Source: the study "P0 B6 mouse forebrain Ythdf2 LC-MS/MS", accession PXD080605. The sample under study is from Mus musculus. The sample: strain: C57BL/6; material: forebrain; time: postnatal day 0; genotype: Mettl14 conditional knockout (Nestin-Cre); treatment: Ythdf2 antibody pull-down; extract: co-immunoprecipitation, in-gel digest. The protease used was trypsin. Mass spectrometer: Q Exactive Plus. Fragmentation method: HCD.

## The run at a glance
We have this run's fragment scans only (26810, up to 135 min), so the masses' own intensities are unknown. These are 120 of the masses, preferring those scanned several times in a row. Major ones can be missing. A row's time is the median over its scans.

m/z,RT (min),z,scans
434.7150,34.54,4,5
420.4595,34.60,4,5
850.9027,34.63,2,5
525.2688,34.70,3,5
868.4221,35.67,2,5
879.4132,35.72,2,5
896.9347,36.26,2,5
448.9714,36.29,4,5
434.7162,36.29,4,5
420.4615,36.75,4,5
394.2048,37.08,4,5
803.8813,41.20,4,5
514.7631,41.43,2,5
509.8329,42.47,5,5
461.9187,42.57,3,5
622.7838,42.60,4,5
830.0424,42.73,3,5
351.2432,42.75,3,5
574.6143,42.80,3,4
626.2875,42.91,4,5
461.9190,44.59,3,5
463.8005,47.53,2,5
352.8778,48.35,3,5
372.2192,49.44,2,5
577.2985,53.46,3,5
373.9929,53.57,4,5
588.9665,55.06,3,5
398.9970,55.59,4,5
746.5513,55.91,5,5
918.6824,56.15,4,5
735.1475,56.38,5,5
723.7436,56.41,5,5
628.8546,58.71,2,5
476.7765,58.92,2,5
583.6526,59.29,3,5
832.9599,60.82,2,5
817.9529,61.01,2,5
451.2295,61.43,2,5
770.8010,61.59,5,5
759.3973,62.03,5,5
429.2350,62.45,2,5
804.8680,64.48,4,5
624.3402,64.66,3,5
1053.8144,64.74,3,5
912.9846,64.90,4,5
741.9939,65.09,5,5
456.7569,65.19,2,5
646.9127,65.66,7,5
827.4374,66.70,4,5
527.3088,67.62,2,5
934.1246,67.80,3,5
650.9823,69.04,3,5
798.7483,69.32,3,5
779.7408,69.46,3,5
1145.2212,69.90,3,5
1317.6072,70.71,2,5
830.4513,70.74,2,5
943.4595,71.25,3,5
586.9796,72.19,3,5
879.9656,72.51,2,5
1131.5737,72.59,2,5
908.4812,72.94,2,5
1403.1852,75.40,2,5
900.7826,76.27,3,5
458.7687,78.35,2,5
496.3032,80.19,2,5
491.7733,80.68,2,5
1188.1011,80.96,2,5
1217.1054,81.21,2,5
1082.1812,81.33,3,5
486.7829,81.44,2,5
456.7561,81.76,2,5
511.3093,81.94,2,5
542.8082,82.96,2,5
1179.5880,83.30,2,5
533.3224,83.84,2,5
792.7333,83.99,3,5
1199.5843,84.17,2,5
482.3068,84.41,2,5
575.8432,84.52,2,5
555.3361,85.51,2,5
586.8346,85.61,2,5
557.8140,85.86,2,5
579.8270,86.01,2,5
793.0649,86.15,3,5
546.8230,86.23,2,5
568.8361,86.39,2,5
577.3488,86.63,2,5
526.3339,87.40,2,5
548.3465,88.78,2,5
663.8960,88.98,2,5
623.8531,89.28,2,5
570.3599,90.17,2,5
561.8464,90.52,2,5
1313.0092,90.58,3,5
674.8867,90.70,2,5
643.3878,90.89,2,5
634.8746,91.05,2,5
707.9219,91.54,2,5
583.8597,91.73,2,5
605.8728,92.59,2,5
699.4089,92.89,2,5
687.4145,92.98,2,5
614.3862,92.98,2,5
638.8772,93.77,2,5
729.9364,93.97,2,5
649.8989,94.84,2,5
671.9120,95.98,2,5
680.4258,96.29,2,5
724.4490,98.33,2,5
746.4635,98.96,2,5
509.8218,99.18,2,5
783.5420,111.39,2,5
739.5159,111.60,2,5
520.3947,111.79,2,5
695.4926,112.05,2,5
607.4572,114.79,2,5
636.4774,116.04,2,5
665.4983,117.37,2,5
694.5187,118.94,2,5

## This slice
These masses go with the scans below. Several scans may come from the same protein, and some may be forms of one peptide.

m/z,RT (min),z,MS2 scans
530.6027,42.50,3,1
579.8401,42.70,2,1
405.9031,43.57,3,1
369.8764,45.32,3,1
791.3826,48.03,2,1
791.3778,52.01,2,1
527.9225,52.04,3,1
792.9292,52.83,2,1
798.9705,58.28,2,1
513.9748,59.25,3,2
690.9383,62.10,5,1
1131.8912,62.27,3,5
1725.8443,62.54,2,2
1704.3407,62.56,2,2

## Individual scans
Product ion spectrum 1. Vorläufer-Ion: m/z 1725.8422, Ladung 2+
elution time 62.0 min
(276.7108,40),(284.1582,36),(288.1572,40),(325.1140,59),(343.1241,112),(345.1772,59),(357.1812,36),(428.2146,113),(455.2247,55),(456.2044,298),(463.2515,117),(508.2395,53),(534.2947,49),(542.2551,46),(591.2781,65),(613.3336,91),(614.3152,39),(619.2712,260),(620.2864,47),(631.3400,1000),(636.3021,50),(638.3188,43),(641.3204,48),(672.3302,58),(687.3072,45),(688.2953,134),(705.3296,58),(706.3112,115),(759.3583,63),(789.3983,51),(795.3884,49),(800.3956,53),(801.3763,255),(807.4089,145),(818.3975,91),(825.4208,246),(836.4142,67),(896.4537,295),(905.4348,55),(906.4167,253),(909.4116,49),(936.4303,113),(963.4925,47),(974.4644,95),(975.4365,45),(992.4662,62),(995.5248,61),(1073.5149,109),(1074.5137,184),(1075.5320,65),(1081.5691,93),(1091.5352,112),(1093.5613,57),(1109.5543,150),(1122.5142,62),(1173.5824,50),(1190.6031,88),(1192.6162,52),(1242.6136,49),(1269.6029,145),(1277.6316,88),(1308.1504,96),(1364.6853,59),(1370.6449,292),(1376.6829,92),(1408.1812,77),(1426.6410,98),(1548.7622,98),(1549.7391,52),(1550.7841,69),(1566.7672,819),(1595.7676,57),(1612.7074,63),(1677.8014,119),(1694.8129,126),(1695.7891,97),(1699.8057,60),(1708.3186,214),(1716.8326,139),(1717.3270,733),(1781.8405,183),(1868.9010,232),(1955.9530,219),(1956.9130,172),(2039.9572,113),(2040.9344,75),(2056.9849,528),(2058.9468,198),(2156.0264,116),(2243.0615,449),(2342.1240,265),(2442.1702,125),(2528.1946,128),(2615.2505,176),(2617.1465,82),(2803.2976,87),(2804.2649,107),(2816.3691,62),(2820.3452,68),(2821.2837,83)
Matches:
1. QSSGLYSLSSVVSVTSSSQPVTC[Carbamidomethyl]NVAH[Carbamidomethyl]PATNTK: 90%
Fragment matches:
  463.2515 y(4)
  534.2947 y(5)
  631.3400 y(6)
  825.4208 y(7)
  896.4537 y(8)
  995.5248 y(9)
  1269.6029 y(11)
  1370.6449 y(12)
  1566.7672 y(14)
  1694.8129 y(15)
  1781.8405 y(16)
  1868.9010 y(17)
  1955.9530 y(18)
  2056.9849 y(19)
  2156.0264 y(20)
  2243.0615 y(21)
  2528.1946 y(24)
  2615.2505 y(25)
  1308.1504 y(25)^2+
  1364.6853 y(26)^2+
  1408.1812 y(27)^2+
  636.3021 b(6)
  836.4142 b(8)
  1109.5543 b(11)
  2342.1240 b(23)
  2820.3452 b(27)
  345.1772 y(3)-NH3
  613.3336 y(6)-H2O
  614.3152 y(6)-NH3
  807.4089 y(7)-H2O
  1548.7622 y(14)-H2O
  1549.7391 y(14)-NH3
  1677.8014 y(15)-NH3
  2039.9572 y(19)-NH3
  343.1241 b(4)-NH3
  455.2247 b(5)-H2O
  456.2044 b(5)-NH3
  619.2712 b(6)-NH3
  705.3296 b(7)-H2O
  706.3112 b(7)-NH3
  818.3975 b(8)-H2O
  905.4348 b(9)-H2O
  906.4167 b(9)-NH3
  992.4662 b(10)-H2O
  1091.5352 b(11)-H2O
  1190.6031 b(12)-H2O
  1277.6316 b(13)-H2O
  1376.6829 b(14)-H2O
  2803.2976 b(27)-NH3
  1716.8326 parent-H2O^2+
  1717.3270 parent-NH3^2+
  288.1572 SLS internal

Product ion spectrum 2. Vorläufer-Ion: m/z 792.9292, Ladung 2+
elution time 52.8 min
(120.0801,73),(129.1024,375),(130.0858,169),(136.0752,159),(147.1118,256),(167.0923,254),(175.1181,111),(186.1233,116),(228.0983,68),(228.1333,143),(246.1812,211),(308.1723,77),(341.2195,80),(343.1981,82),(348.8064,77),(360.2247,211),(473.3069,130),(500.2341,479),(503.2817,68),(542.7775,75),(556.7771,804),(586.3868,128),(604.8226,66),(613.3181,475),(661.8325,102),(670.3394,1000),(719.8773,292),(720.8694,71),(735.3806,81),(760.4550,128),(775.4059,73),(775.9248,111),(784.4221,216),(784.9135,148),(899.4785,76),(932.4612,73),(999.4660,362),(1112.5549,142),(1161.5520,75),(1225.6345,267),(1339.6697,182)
Matches:
1. H[Carbamidomethyl]LREYQDLLNVK: 35%
2. [Carbamidomethyl]-HLREYQDLLNVK: 30%
Positional isomers that this scan does not fully resolve.
Source protein: Vimentin (Vim, P20152) (or a close relative), if the peptide is right
Fragment matches for the leading candidate:
  147.1118 y(1)
  246.1812 y(2)
  360.2247 y(3)
  473.3069 y(4)
  586.3868 y(5)
  308.1723 b(2)
  999.4660 b(7)
  500.2341 b(7)^2+
  1112.5549 b(8)
  556.7771 b(8)^2+
  1225.6345 b(9)
  613.3181 b(9)^2+
  1339.6697 b(10)
  670.3394 b(10)^2+
  719.8773 b(11)^2+
  129.1024 y(1)-H2O
  130.0858 y(1)-NH3
  343.1981 y(3)-NH3
  661.8325 b(10)-NH3^2+
  167.0923 a(1)
  784.4221 parent-NH3^2+
  228.1333 LN internal
  341.2195 LLN internal
  136.0752 immonium Y

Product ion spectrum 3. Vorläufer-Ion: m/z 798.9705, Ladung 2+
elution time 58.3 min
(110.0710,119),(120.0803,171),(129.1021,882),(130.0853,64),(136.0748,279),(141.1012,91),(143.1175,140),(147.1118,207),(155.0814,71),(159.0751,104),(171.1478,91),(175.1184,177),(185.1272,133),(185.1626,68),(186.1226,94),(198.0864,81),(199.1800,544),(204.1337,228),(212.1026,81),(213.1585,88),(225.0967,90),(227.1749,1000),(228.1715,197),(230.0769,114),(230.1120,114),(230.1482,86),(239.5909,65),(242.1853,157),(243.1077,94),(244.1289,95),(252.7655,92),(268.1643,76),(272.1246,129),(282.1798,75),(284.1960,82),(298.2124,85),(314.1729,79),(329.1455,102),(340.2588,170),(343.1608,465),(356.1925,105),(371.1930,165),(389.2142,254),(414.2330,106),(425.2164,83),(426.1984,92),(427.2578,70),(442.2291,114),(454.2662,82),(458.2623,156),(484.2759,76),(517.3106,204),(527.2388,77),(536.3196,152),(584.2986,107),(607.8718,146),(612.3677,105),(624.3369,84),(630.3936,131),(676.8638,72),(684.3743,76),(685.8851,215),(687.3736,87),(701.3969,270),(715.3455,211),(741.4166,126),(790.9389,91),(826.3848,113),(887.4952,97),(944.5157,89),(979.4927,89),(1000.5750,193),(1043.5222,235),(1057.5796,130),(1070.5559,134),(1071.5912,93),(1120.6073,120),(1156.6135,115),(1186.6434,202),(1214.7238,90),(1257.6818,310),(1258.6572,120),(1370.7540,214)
Matches:
1. ILLAE[Carbamidomethyl]LEQLKGQGK: 75%
Source protein: Vimentin (Vim, P20152), if the peptide is right
Fragment matches:
  147.1118 y(1)
  204.1337 y(2)
  389.2142 y(4)
  517.3106 y(5)
  630.3936 y(6)
  887.4952 y(8)
  1000.5750 y(9)
  1186.6434 y(10)
  1257.6818 y(11)
  1370.7540 y(12)
  685.8851 y(12)^2+
  227.1749 b(2)
  340.2588 b(3)
  129.1021 y(1)-H2O
  130.0853 y(1)-NH3
  186.1226 y(2)-H2O
  199.1800 a(2)
  243.1077 GQG internal
  298.2124 LLA internal
  371.1930 LAE[Carbamidomethyl] internal
  484.2759 LLAE[Carbamidomethyl] internal

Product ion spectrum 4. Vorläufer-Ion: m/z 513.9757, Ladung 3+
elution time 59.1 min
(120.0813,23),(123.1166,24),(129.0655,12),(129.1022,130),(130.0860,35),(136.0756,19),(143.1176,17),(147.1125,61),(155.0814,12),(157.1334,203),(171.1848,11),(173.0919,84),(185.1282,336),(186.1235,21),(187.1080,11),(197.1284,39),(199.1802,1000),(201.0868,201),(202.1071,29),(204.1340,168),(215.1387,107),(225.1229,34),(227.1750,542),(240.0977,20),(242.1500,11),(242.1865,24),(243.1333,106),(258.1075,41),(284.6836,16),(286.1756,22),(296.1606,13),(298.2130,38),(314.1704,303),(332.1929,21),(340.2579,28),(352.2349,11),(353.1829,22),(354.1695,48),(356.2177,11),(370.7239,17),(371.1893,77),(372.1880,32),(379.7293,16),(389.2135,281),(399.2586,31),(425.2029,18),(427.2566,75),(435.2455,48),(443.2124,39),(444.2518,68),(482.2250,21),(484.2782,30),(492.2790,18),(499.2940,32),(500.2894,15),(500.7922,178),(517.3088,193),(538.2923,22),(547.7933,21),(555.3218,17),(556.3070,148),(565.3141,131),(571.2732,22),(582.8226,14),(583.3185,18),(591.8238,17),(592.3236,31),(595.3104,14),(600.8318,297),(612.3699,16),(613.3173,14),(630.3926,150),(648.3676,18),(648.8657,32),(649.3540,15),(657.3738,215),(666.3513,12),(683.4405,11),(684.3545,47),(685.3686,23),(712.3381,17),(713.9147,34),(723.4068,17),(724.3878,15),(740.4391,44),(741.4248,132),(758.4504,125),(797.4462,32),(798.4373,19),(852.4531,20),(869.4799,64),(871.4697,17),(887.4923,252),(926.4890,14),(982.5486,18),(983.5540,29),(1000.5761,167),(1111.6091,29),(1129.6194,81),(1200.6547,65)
Matches:
1. ILLAELEQLKGQGK: 99%
Source protein: Vimentin (Vim, P20152)
Fragment matches:
  147.1125 y(1)
  204.1340 y(2)
  332.1929 y(3)
  389.2135 y(4)
  517.3088 y(5)
  630.3926 y(6)
  758.4504 y(7)
  379.7293 y(7)^2+
  887.4923 y(8)
  444.2518 y(8)^2+
  1000.5761 y(9)
  500.7922 y(9)^2+
  1129.6194 y(10)
  565.3141 y(10)^2+
  1200.6547 y(11)
  600.8318 y(11)^2+
  657.3738 y(12)^2+
  713.9147 y(13)^2+
  227.1750 b(2)
  340.2579 b(3)
  129.1022 y(1)-H2O
  130.0860 y(1)-NH3
  186.1235 y(2)-H2O
  187.1080 y(2)-NH3
  372.1880 y(4)-NH3
  741.4248 y(7)-NH3
  869.4799 y(8)-H2O
  435.2455 y(8)-H2O^2+
  983.5540 y(9)-NH3
  492.2790 y(9)-NH3^2+
  1111.6091 y(10)-H2O
  556.3070 y(10)-H2O^2+
  591.8238 y(11)-H2O^2+
  592.3236 y(11)-NH3^2+
  648.3676 y(12)-H2O^2+
  648.8657 y(12)-NH3^2+
  199.1802 a(2)
  157.1334 LA-CO internal
  173.0919 AE-CO internal
  185.1282 LA internal
  201.0868 AE internal
  215.1387 EL-CO internal
  225.1229 EL-H2O internal
  240.0977 EQ-H2O internal
  242.1500 QL internal
  242.1865 LK internal
  243.1333 EL internal
  258.1075 EQ internal
  296.1606 LAE-H2O internal
  298.2130 LLA internal
  314.1704 LAE internal
  353.1829 LEQ-H2O internal
  371.1893 LEQ internal
  427.2566 LLAE internal
  443.2124 AELE internal
  484.2782 LEQL internal

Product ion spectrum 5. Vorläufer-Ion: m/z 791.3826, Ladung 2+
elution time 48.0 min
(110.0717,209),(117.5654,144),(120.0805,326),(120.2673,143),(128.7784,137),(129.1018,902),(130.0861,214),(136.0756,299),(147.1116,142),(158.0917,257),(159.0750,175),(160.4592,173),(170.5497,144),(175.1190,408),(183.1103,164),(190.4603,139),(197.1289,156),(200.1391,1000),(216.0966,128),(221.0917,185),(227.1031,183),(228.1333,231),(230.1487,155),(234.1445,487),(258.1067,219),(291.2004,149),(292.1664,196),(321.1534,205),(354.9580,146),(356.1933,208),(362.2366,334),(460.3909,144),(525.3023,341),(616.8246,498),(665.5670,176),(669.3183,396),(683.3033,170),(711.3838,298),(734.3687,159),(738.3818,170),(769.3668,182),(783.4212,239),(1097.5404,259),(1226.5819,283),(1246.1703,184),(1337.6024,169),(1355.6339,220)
Matches:
1. NLQEAE[Carbamidomethyl]EWYKSK: 35%
2. NLQEAEE[Carbamidomethyl]WYKSK: 35%
Positional isomers that this scan does not fully resolve.
Source protein: Vimentin (Vim, P20152) (or a close relative), if the peptide is right
Fragment matches for the leading candidate:
  147.1116 y(1)
  234.1445 y(2)
  362.2366 y(3)
  525.3023 y(4)
  711.3838 y(5)
  1097.5404 y(8)
  1226.5819 y(9)
  734.3687 y(11)^2+
  228.1333 b(2)
  356.1933 b(3)
  129.1018 y(1)-H2O
  130.0861 y(1)-NH3
  1337.6024 y(10)-NH3
  200.1391 a(2)
  136.0756 immonium Y

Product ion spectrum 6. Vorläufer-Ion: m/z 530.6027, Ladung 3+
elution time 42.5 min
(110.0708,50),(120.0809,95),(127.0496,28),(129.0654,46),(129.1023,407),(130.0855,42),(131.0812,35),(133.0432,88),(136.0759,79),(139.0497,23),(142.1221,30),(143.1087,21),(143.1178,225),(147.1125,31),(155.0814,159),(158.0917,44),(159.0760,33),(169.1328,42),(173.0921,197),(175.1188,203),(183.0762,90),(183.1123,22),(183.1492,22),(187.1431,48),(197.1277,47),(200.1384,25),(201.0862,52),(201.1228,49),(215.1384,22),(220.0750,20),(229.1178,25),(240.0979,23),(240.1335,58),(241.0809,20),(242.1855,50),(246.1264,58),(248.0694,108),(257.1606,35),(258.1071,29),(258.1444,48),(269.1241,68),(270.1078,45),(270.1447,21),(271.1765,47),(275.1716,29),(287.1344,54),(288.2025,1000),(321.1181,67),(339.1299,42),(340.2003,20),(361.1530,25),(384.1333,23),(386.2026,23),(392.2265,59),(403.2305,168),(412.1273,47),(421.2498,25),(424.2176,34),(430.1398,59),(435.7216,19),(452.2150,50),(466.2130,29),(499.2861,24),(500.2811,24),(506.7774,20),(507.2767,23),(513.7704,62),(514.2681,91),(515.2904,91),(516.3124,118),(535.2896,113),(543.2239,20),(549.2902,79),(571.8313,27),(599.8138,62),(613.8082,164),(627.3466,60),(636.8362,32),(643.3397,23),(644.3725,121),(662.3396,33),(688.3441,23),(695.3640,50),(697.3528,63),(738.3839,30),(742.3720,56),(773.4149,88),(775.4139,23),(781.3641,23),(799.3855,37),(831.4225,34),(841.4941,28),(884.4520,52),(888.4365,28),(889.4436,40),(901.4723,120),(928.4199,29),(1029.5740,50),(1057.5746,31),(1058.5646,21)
Matches:
1. EASC[Carbamidomethyl]IKQEQIDIR: 99%
Source protein: Tomoregulin-1 (Tmeff1, Q6PFE7)
Fragment matches:
  175.1188 y(1)
  288.2025 y(2)
  403.2305 y(3)
  516.3124 y(4)
  644.3725 y(5)
  773.4149 y(6)
  901.4723 y(7)
  1029.5740 y(8)
  515.2904 y(8)^2+
  571.8313 y(9)^2+
  695.3640 y(11)^2+
  201.0862 b(2)
  158.0917 y(1)-NH3
  271.1765 y(2)-NH3
  386.2026 y(3)-NH3
  499.2861 y(4)-NH3
  627.3466 y(5)-NH3
  884.4520 y(7)-NH3
  506.7774 y(8)-NH3^2+
  643.3397 y(10)-NH3^2+
  183.0762 b(2)-H2O
  270.1078 b(3)-H2O
  430.1398 b(4)-H2O
  543.2239 b(5)-H2O
  799.3855 b(7)-H2O
  928.4199 b(8)-H2O
  173.0921 a(2)
  131.0812 AS-CO internal
  159.0760 AS internal
  201.1228 ID-CO internal
  220.0750 SC[Carbamidomethyl]-CO internal
  229.1178 ID internal
  240.0979 QE-H2O internal
  242.1855 IK internal
  248.0694 SC[Carbamidomethyl] internal
  257.1606 KQ internal
  258.1071 QE internal
  361.1530 SC[Carbamidomethyl]I internal
  133.0432 immonium C(cam)
  507.2767 y(8)-NH3^2+ isotope

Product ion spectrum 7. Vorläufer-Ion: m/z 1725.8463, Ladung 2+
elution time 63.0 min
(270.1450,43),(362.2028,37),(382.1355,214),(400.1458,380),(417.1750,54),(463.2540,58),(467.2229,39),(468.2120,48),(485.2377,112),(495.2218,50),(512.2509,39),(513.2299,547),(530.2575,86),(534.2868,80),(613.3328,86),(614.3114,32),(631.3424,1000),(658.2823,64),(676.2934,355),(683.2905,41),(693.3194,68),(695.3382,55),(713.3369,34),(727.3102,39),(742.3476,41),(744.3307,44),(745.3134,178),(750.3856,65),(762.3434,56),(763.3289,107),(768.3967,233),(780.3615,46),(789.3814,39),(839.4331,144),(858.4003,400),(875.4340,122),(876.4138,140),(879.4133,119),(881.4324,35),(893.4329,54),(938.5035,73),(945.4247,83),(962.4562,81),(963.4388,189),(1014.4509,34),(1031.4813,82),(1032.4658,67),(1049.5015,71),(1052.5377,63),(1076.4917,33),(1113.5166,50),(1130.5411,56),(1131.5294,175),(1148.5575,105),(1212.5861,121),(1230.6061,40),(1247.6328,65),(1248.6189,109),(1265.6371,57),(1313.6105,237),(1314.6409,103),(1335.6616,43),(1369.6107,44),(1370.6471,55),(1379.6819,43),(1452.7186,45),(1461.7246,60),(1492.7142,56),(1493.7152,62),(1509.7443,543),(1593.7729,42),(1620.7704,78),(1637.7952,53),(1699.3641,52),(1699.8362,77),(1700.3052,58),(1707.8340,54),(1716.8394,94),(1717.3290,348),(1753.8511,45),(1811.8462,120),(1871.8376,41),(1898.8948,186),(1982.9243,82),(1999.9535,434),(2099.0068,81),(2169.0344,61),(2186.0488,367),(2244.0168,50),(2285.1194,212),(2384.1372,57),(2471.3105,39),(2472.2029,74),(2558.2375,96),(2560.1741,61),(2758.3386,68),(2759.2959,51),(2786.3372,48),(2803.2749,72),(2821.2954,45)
Matches: none found

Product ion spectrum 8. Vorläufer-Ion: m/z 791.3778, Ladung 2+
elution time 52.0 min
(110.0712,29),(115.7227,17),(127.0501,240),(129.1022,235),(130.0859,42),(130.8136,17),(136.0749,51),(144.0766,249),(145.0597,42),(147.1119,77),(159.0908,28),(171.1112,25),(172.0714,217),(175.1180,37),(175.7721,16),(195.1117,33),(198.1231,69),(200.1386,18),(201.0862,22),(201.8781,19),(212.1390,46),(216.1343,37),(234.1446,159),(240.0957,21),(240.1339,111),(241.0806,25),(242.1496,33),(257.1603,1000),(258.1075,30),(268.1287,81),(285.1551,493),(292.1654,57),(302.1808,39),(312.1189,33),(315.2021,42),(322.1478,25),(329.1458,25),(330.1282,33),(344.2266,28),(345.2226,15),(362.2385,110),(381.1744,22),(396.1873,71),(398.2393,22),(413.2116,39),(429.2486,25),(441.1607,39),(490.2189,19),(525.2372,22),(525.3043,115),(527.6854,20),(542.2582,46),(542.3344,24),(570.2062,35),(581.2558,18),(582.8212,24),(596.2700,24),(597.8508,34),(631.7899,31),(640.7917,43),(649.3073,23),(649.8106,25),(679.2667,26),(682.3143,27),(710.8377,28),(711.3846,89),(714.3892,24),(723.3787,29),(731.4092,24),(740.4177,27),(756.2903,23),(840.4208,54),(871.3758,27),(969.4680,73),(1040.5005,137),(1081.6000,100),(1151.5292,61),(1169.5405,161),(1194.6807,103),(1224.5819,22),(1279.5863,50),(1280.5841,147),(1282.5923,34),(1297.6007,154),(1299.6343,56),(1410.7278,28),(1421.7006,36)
Matches:
1. [Carbamidomethyl]-NLQEAEEWYKSK: 60%
Source protein: Vimentin (Vim, P20152) (or a close relative), if the peptide is right
Fragment matches:
  147.1119 y(1)
  234.1446 y(2)
  362.2385 y(3)
  525.3043 y(4)
  711.3846 y(5)
  840.4208 y(6)
  969.4680 y(7)
  1040.5005 y(8)
  1169.5405 y(9)
  1297.6007 y(10)
  649.3073 y(10)^2+
  172.0714 b(1)
  285.1551 b(2)
  413.2116 b(3)
  542.2582 b(4)
  871.3758 b(7)
  129.1022 y(1)-H2O
  130.0859 y(1)-NH3
  216.1343 y(2)-H2O
  344.2266 y(3)-H2O
  1151.5292 y(9)-H2O
  1279.5863 y(10)-H2O
  1280.5841 y(10)-NH3
  640.7917 y(10)-NH3^2+
  268.1287 b(2)-NH3
  396.1873 b(3)-NH3
  525.2372 b(4)-NH3
  596.2700 b(5)-NH3
  144.0766 a(1)
  257.1603 a(2)
  201.0862 EA internal
  240.0957 QE-H2O internal
  242.1496 LQ internal
  258.1075 QE internal
  292.1654 YK internal
  312.1189 EAE-H2O internal
  329.1458 QEA internal
  330.1282 EAE internal
  136.0749 immonium Y
  159.0908 immonium W
  649.8106 y(10)^2+ isotope

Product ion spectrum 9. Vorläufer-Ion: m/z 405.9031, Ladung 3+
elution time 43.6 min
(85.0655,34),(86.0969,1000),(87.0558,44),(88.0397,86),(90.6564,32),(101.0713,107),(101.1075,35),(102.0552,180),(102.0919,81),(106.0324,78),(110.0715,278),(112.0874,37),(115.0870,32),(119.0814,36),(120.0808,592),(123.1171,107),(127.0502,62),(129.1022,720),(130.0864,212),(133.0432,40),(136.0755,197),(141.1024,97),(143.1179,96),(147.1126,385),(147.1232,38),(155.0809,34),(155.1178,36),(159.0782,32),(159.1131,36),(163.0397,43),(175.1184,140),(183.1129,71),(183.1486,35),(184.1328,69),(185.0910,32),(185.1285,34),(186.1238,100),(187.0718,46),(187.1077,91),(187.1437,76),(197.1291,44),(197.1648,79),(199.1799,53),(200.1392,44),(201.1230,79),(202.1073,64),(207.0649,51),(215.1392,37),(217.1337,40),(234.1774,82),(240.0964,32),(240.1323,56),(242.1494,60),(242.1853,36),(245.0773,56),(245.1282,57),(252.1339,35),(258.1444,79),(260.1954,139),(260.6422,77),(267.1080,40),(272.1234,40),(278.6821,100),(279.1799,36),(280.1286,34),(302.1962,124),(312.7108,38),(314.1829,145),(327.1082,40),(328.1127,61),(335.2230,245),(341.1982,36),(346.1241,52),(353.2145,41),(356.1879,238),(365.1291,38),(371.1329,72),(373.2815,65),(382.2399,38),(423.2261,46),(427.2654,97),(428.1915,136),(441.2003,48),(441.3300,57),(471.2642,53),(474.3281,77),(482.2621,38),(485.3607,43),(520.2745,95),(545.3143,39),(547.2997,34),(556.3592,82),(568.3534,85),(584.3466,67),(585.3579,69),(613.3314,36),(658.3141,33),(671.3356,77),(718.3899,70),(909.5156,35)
Matches:
1. [Carbamidomethyl]-KQLADETLLK: 70%
2. K[Carbamidomethyl]QLADETLLK: 15%
Positional isomers that this scan does not fully resolve.
Source protein: Lamin-B1 (Lmnb1, P14733)
Fragment matches for the leading candidate:
  147.1126 y(1)
  260.1954 y(2)
  373.2815 y(3)
  187.1437 y(3)^2+
  474.3281 y(4)
  718.3899 y(6)
  186.1238 b(1)
  314.1829 b(2)
  427.2654 b(3)
  613.3314 b(5)
  129.1022 y(1)-H2O
  130.0864 y(1)-NH3
  242.1853 y(2)-H2O
  585.3579 y(5)-H2O
  328.1127 DET-H2O internal
  346.1241 DET internal
  86.0969 immonium L/I
  88.0397 immonium D
  101.0713 immonium Q
  101.1075 immonium K
  102.0552 immonium E

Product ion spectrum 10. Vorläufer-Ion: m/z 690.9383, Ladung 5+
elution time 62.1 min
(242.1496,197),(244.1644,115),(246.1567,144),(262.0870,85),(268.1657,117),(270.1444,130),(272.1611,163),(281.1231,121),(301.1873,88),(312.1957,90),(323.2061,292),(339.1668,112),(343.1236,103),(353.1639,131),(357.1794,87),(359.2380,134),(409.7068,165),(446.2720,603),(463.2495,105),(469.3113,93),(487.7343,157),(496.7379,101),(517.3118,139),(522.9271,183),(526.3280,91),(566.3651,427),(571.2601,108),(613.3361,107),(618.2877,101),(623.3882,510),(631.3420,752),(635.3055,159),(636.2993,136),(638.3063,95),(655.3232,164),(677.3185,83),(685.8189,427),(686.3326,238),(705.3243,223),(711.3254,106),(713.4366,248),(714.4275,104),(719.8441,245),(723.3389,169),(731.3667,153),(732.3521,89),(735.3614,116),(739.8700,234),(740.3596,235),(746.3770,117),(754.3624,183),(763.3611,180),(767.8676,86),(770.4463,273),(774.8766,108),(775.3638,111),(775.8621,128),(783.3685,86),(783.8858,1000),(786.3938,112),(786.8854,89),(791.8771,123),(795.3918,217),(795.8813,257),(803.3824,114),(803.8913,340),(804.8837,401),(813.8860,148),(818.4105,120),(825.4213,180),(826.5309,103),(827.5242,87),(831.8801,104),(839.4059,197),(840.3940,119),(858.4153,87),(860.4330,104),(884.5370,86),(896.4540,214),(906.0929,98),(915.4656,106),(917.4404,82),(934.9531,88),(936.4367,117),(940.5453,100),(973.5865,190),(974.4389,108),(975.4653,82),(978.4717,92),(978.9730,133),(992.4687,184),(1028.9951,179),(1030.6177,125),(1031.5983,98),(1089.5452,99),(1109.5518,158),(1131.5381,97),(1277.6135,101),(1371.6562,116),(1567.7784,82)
Matches:
1. QSSGLYSLSSVVSVTSSSQPVTC[Carbamidomethyl]NVAH[Carbamidomethyl]PATNTK: 40%
Fragment matches:
  463.2495 y(4)
  631.3420 y(6)
  825.4213 y(7)
  896.4540 y(8)
  635.3055 y(11)^2+
  685.8189 y(12)^2+
  735.3614 y(13)^2+
  783.8858 y(14)^2+
  522.9271 y(14)^3+
  934.9531 y(17)^2+
  978.4717 y(18)^2+
  1028.9951 y(19)^2+
  686.3326 y(19)^3+
  636.2993 b(6)
  723.3389 b(7)
  1109.5518 b(11)
  613.3361 y(6)-H2O
  677.3185 y(12)-NH3^2+
  774.8766 y(14)-H2O^2+
  775.3638 y(14)-NH3^2+
  839.4059 y(15)-NH3^2+
  343.1236 b(4)-NH3
  618.2877 b(6)-H2O
  705.3243 b(7)-H2O
  818.4105 b(8)-H2O
  992.4687 b(10)-H2O
  1277.6135 b(13)-H2O
  270.1444 PAT internal
  775.8621 y(14)-NH3^2+ isotope
  978.9730 y(18)^2+ isotope

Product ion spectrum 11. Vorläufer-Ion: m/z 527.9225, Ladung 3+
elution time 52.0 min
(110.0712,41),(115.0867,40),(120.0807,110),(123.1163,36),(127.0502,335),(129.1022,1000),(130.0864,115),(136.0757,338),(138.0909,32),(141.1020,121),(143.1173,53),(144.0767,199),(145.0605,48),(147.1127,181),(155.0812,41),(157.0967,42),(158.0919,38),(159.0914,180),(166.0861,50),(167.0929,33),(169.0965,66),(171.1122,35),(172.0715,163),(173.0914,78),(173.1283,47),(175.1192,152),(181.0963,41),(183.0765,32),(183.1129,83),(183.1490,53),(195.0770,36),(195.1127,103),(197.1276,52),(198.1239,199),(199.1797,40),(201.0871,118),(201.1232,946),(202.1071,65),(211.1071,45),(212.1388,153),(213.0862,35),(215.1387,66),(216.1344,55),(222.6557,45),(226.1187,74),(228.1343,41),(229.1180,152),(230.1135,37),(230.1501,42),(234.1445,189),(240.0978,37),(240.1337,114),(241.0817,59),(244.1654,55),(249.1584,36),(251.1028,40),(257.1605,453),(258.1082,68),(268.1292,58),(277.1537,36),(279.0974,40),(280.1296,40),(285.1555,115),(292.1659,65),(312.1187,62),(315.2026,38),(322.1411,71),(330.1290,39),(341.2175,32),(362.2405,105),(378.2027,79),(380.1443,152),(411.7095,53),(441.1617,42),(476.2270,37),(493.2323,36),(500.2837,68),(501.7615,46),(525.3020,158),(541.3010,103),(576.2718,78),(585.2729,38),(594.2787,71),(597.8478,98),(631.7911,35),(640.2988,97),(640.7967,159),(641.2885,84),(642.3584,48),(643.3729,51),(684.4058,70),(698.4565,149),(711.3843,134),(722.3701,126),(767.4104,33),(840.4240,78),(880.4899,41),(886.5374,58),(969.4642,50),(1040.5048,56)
Matches:
1. [Carbamidomethyl]-NLQEAEEWYKSK: 80%
Source protein: Vimentin (Vim, P20152) (or a close relative), if the peptide is right
Fragment matches:
  147.1127 y(1)
  234.1445 y(2)
  362.2405 y(3)
  525.3020 y(4)
  711.3843 y(5)
  840.4240 y(6)
  969.4642 y(7)
  1040.5048 y(8)
  585.2729 y(9)^2+
  172.0715 b(1)
  285.1555 b(2)
  129.1022 y(1)-H2O
  130.0864 y(1)-NH3
  216.1344 y(2)-H2O
  411.7095 y(6)-H2O^2+
  476.2270 y(7)-H2O^2+
  576.2718 y(9)-H2O^2+
  640.2988 y(10)-H2O^2+
  640.7967 y(10)-NH3^2+
  268.1292 b(2)-NH3
  144.0767 a(1)
  257.1605 a(2)
  312.1187 EAE-H2O internal
  330.1290 EAE internal
  136.0757 immonium Y
  159.0914 immonium W

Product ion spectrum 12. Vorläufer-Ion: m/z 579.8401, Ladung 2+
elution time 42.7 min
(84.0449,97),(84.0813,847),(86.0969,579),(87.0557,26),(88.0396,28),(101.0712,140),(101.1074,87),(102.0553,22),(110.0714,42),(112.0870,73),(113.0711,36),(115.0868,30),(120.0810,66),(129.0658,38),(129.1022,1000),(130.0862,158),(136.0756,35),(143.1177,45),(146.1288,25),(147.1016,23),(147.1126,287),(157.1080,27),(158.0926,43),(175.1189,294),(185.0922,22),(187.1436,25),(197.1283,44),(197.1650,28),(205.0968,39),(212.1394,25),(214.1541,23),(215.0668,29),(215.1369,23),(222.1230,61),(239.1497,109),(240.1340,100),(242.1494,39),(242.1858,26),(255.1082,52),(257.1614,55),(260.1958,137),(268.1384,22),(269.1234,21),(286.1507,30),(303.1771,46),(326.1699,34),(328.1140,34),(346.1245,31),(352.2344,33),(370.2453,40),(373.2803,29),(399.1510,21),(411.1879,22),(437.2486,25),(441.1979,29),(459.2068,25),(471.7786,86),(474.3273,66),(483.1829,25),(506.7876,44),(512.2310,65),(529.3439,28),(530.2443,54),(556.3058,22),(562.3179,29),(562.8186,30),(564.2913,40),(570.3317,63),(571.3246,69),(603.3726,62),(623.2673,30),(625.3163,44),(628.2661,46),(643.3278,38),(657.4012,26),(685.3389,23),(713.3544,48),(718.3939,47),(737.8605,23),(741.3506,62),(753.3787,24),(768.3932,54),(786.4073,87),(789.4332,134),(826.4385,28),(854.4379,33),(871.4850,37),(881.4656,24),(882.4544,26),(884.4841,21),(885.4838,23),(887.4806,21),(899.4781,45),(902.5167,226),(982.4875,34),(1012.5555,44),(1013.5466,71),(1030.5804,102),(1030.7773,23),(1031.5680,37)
Matches:
1. KQLADETLLK: 99%
Source protein: Lamin-B1 (Lmnb1, P14733)
Fragment matches:
  147.1126 y(1)
  260.1958 y(2)
  373.2803 y(3)
  474.3273 y(4)
  603.3726 y(5)
  718.3939 y(6)
  789.4332 y(7)
  902.5167 y(8)
  1030.5804 y(9)
  257.1614 b(2)
  370.2453 b(3)
  556.3058 b(5)
  685.3389 b(6)
  786.4073 b(7)
  899.4781 b(8)
  1012.5555 b(9)
  506.7876 b(9)^2+
  129.1022 y(1)-H2O
  130.0862 y(1)-NH3
  242.1858 y(2)-H2O
  885.4838 y(8)-NH3
  1013.5466 y(9)-NH3
  239.1497 b(2)-H2O
  240.1340 b(2)-NH3
  352.2344 b(3)-H2O
  768.3932 b(7)-H2O
  881.4656 b(8)-H2O
  882.4544 b(8)-NH3
  101.1074 a(1)
  871.4850 a(8)
  571.3246 parent-NH3^2+
  328.1140 DET-H2O internal
  346.1245 DET internal
  459.2068 DETL internal
  84.0449 immonium E-H2O
  84.0813 immonium K-NH3
  86.0969 immonium L/I
  88.0396 immonium D
  101.0712 immonium Q
  102.0553 immonium E

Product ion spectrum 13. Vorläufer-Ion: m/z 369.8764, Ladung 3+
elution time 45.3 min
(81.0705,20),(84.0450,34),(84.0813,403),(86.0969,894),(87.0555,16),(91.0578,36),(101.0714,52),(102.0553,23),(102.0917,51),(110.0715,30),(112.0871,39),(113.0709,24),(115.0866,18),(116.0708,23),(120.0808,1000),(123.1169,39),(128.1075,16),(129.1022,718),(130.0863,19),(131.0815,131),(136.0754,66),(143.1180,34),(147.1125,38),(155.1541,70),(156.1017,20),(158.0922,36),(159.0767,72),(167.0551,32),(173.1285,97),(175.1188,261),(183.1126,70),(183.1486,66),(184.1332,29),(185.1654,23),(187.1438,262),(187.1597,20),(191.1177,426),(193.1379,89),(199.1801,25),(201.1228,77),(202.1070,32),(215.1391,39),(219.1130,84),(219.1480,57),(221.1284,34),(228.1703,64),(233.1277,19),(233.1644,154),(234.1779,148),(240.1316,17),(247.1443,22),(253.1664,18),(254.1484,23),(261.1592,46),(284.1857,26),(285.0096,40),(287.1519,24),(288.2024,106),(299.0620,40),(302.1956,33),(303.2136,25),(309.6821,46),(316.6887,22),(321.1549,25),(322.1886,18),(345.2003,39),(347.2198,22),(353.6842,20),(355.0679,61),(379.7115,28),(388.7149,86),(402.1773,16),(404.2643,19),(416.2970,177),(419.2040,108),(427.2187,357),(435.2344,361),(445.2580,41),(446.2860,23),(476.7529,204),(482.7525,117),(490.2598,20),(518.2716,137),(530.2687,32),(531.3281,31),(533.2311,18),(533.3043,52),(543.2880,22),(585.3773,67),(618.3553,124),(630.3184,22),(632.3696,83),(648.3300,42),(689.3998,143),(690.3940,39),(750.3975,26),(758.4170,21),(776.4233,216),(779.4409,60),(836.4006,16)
Matches:
1. AFLSASDLRK: 99%
Source protein: Zinc finger protein 668 (Znf668, Q8K2R5)
Fragment matches:
  147.1125 y(1)
  303.2136 y(2)
  416.2970 y(3)
  531.3281 y(4)
  618.3553 y(5)
  309.6821 y(5)^2+
  689.3998 y(6)
  345.2003 y(6)^2+
  776.4233 y(7)
  388.7149 y(7)^2+
  445.2580 y(8)^2+
  219.1130 b(2)
  490.2598 b(5)
  129.1022 y(1)-H2O
  130.0863 y(1)-NH3
  758.4170 y(7)-H2O
  379.7115 y(7)-H2O^2+
  191.1177 a(2)
  84.0813 immonium K-NH3
  86.0969 immonium L/I
  112.0871 immonium R-NH3
  120.0808 immonium F

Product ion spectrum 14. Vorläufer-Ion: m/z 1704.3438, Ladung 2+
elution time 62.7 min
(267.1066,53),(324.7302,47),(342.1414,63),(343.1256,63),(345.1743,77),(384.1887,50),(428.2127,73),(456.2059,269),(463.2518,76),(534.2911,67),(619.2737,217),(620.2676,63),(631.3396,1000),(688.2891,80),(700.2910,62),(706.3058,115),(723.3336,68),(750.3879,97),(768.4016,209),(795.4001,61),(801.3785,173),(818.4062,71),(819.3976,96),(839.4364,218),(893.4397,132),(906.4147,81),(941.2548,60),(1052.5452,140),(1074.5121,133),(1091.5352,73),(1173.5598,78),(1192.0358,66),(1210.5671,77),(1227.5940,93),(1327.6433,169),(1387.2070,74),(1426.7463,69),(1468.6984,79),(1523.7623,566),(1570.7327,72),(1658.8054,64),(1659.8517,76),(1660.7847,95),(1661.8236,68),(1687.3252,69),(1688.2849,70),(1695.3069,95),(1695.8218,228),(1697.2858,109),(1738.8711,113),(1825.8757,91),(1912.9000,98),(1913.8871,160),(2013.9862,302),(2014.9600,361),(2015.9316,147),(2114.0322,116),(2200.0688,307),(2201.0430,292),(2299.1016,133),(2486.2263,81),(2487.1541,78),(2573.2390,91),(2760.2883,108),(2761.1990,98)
Matches:
1. QSSGLYSLSSVVSVTSSSQPVTC[Propionamide]NVAHPATNTK: 30%
Fragment matches:
  463.2518 y(4)
  534.2911 y(5)
  631.3396 y(6)
  768.4016 y(7)
  839.4364 y(8)
  1052.5452 y(10)
  1327.6433 y(12)
  1523.7623 y(14)
  1738.8711 y(16)
  1825.8757 y(17)
  1912.9000 y(18)
  2013.9862 y(19)
  2200.0688 y(21)
  2299.1016 y(22)
  723.3336 b(7)
  345.1743 y(3)-NH3
  750.3879 y(7)-H2O
  342.1414 b(4)-H2O
  343.1256 b(4)-NH3
  456.2059 b(5)-NH3
  619.2737 b(6)-NH3
  706.3058 b(7)-NH3
  818.4062 b(8)-H2O
  819.3976 b(8)-NH3
  906.4147 b(9)-NH3
  1091.5352 b(11)-H2O
  2760.2883 b(27)-NH3
  1695.3069 parent-H2O^2+
  1695.8218 parent-NH3^2+
  384.1887 PATN internal
  1913.8871 y(18) isotope

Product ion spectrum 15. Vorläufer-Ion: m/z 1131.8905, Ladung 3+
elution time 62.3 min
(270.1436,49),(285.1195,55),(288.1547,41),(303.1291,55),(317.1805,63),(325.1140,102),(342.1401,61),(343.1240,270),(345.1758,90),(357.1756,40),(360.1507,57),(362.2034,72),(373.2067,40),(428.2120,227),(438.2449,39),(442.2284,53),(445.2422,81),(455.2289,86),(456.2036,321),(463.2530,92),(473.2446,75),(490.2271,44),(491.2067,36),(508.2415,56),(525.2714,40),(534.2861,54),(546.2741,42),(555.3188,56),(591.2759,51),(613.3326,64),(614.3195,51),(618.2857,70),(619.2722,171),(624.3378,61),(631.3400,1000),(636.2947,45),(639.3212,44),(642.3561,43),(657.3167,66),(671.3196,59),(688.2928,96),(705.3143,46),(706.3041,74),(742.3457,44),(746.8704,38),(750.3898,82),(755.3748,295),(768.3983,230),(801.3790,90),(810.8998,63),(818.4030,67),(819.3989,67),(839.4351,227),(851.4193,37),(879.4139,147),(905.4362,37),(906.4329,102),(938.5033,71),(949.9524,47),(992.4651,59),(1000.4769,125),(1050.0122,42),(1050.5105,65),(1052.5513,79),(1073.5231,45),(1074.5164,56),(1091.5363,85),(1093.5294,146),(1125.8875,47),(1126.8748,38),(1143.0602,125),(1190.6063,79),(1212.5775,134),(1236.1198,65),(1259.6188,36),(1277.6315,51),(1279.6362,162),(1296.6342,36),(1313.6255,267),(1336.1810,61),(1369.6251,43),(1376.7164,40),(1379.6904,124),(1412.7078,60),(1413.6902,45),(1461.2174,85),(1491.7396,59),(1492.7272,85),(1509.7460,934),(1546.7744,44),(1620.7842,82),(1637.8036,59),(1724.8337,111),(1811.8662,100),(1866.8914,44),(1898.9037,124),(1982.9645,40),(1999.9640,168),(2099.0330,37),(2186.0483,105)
Against scan 1, this peptide measures about 57.02 Da lighter. Recurring here: that scan's b(6), y(4), y(5) and y(6). Shifted by that mass: that scan's y(7) to 768.3983, y(8) to 839.4351, y(9) to 938.5033, y(11) to 1212.5775, y(12) to 1313.6255.
Matches:
1. QSSGLYSLSSVVSVTSSSQPVTC[Carbamidomethyl]NVAHPATNTK: 99%
Fragment matches:
  362.2034 y(3)
  463.2530 y(4)
  534.2861 y(5)
  631.3400 y(6)
  768.3983 y(7)
  839.4351 y(8)
  938.5033 y(9)
  1052.5513 y(10)
  1212.5775 y(11)
  1313.6255 y(12)
  657.3167 y(12)^2+
  1509.7460 y(14)
  755.3748 y(14)^2+
  1637.8036 y(15)
  819.3989 y(15)^2+
  1724.8337 y(16)
  1811.8662 y(17)
  906.4329 y(17)^2+
  1898.9037 y(18)
  949.9524 y(18)^2+
  1999.9640 y(19)
  1000.4769 y(19)^2+
  2099.0330 y(20)
  1050.0122 y(20)^2+
  2186.0483 y(21)
  1093.5294 y(21)^2+
  1143.0602 y(22)^2+
  1236.1198 y(24)^2+
  1279.6362 y(25)^2+
  1336.1810 y(26)^2+
  1379.6904 y(27)^2+
  1461.2174 y(28)^2+
  303.1291 b(3)
  360.1507 b(4)
  636.2947 b(6)
  345.1758 y(3)-NH3
  445.2422 y(4)-H2O
  613.3326 y(6)-H2O
  614.3195 y(6)-NH3
  750.3898 y(7)-H2O
  1491.7396 y(14)-H2O
  1492.7272 y(14)-NH3
  746.8704 y(14)-NH3^2+
  1620.7842 y(15)-NH3
  810.8998 y(15)-NH3^2+
  285.1195 b(3)-H2O
  342.1401 b(4)-H2O
  343.1240 b(4)-NH3
  455.2289 b(5)-H2O
  456.2036 b(5)-NH3
  618.2857 b(6)-H2O
  619.2722 b(6)-NH3
  705.3143 b(7)-H2O
  706.3041 b(7)-NH3
  818.4030 b(8)-H2O
  905.4362 b(9)-H2O
  992.4651 b(10)-H2O
  1091.5363 b(11)-H2O
  1190.6063 b(12)-H2O
  1277.6315 b(13)-H2O
  1376.7164 b(14)-H2O
  1866.8914 b(19)-H2O
  1125.8875 parent-H2O^3+
  270.1436 PAT internal
  288.1547 SLS internal
  373.2067 SSVV internal
  671.3196 PVTC[Carbamidomethyl]NV internal
  1050.5105 y(20)^2+ isotope

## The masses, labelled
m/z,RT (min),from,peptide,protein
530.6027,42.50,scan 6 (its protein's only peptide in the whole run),EASC[Carbamidomethyl]IKQEQIDIR,Tmeff1 (rests on one peptide)
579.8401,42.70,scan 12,KQLADETLLK,Lmnb1
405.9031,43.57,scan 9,[Carbamidomethyl]-KQLADETLLK (site uncertain),Lmnb1
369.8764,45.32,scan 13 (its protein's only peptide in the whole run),AFLSASDLRK,Znf668 (rests on one peptide)
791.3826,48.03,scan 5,NLQEAE[Carbamidomethyl]EWYKSK (only a guess),"Vim (or a close relative), if the peptide is right"
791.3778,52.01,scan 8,[Carbamidomethyl]-NLQEAEEWYKSK (uncertain),"Vim (or a close relative), if the peptide is right"
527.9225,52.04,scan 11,[Carbamidomethyl]-NLQEAEEWYKSK (uncertain),"Vim (or a close relative), if the peptide is right"
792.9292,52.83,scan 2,H[Carbamidomethyl]LREYQDLLNVK (only a guess),"Vim (or a close relative), if the peptide is right"
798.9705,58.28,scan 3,ILLAE[Carbamidomethyl]LEQLKGQGK (uncertain),"Vim, if the peptide is right"
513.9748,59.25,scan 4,ILLAELEQLKGQGK,Vim
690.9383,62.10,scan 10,QSSGLYSLSSVVSVTSSSQPVTC[Carbamidomethyl]NVAH[Carbamidomethyl]PATNTK (only a guess),-
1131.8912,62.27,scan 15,QSSGLYSLSSVVSVTSSSQPVTC[Carbamidomethyl]NVAHPATNTK,-
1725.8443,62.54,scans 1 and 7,QSSGLYSLSSVVSVTSSSQPVTC[Carbamidomethyl]NVAH[Carbamidomethyl]PATNTK,-
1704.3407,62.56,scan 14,QSSGLYSLSSVVSVTSSSQPVTC[Propionamide]NVAHPATNTK (only a guess),-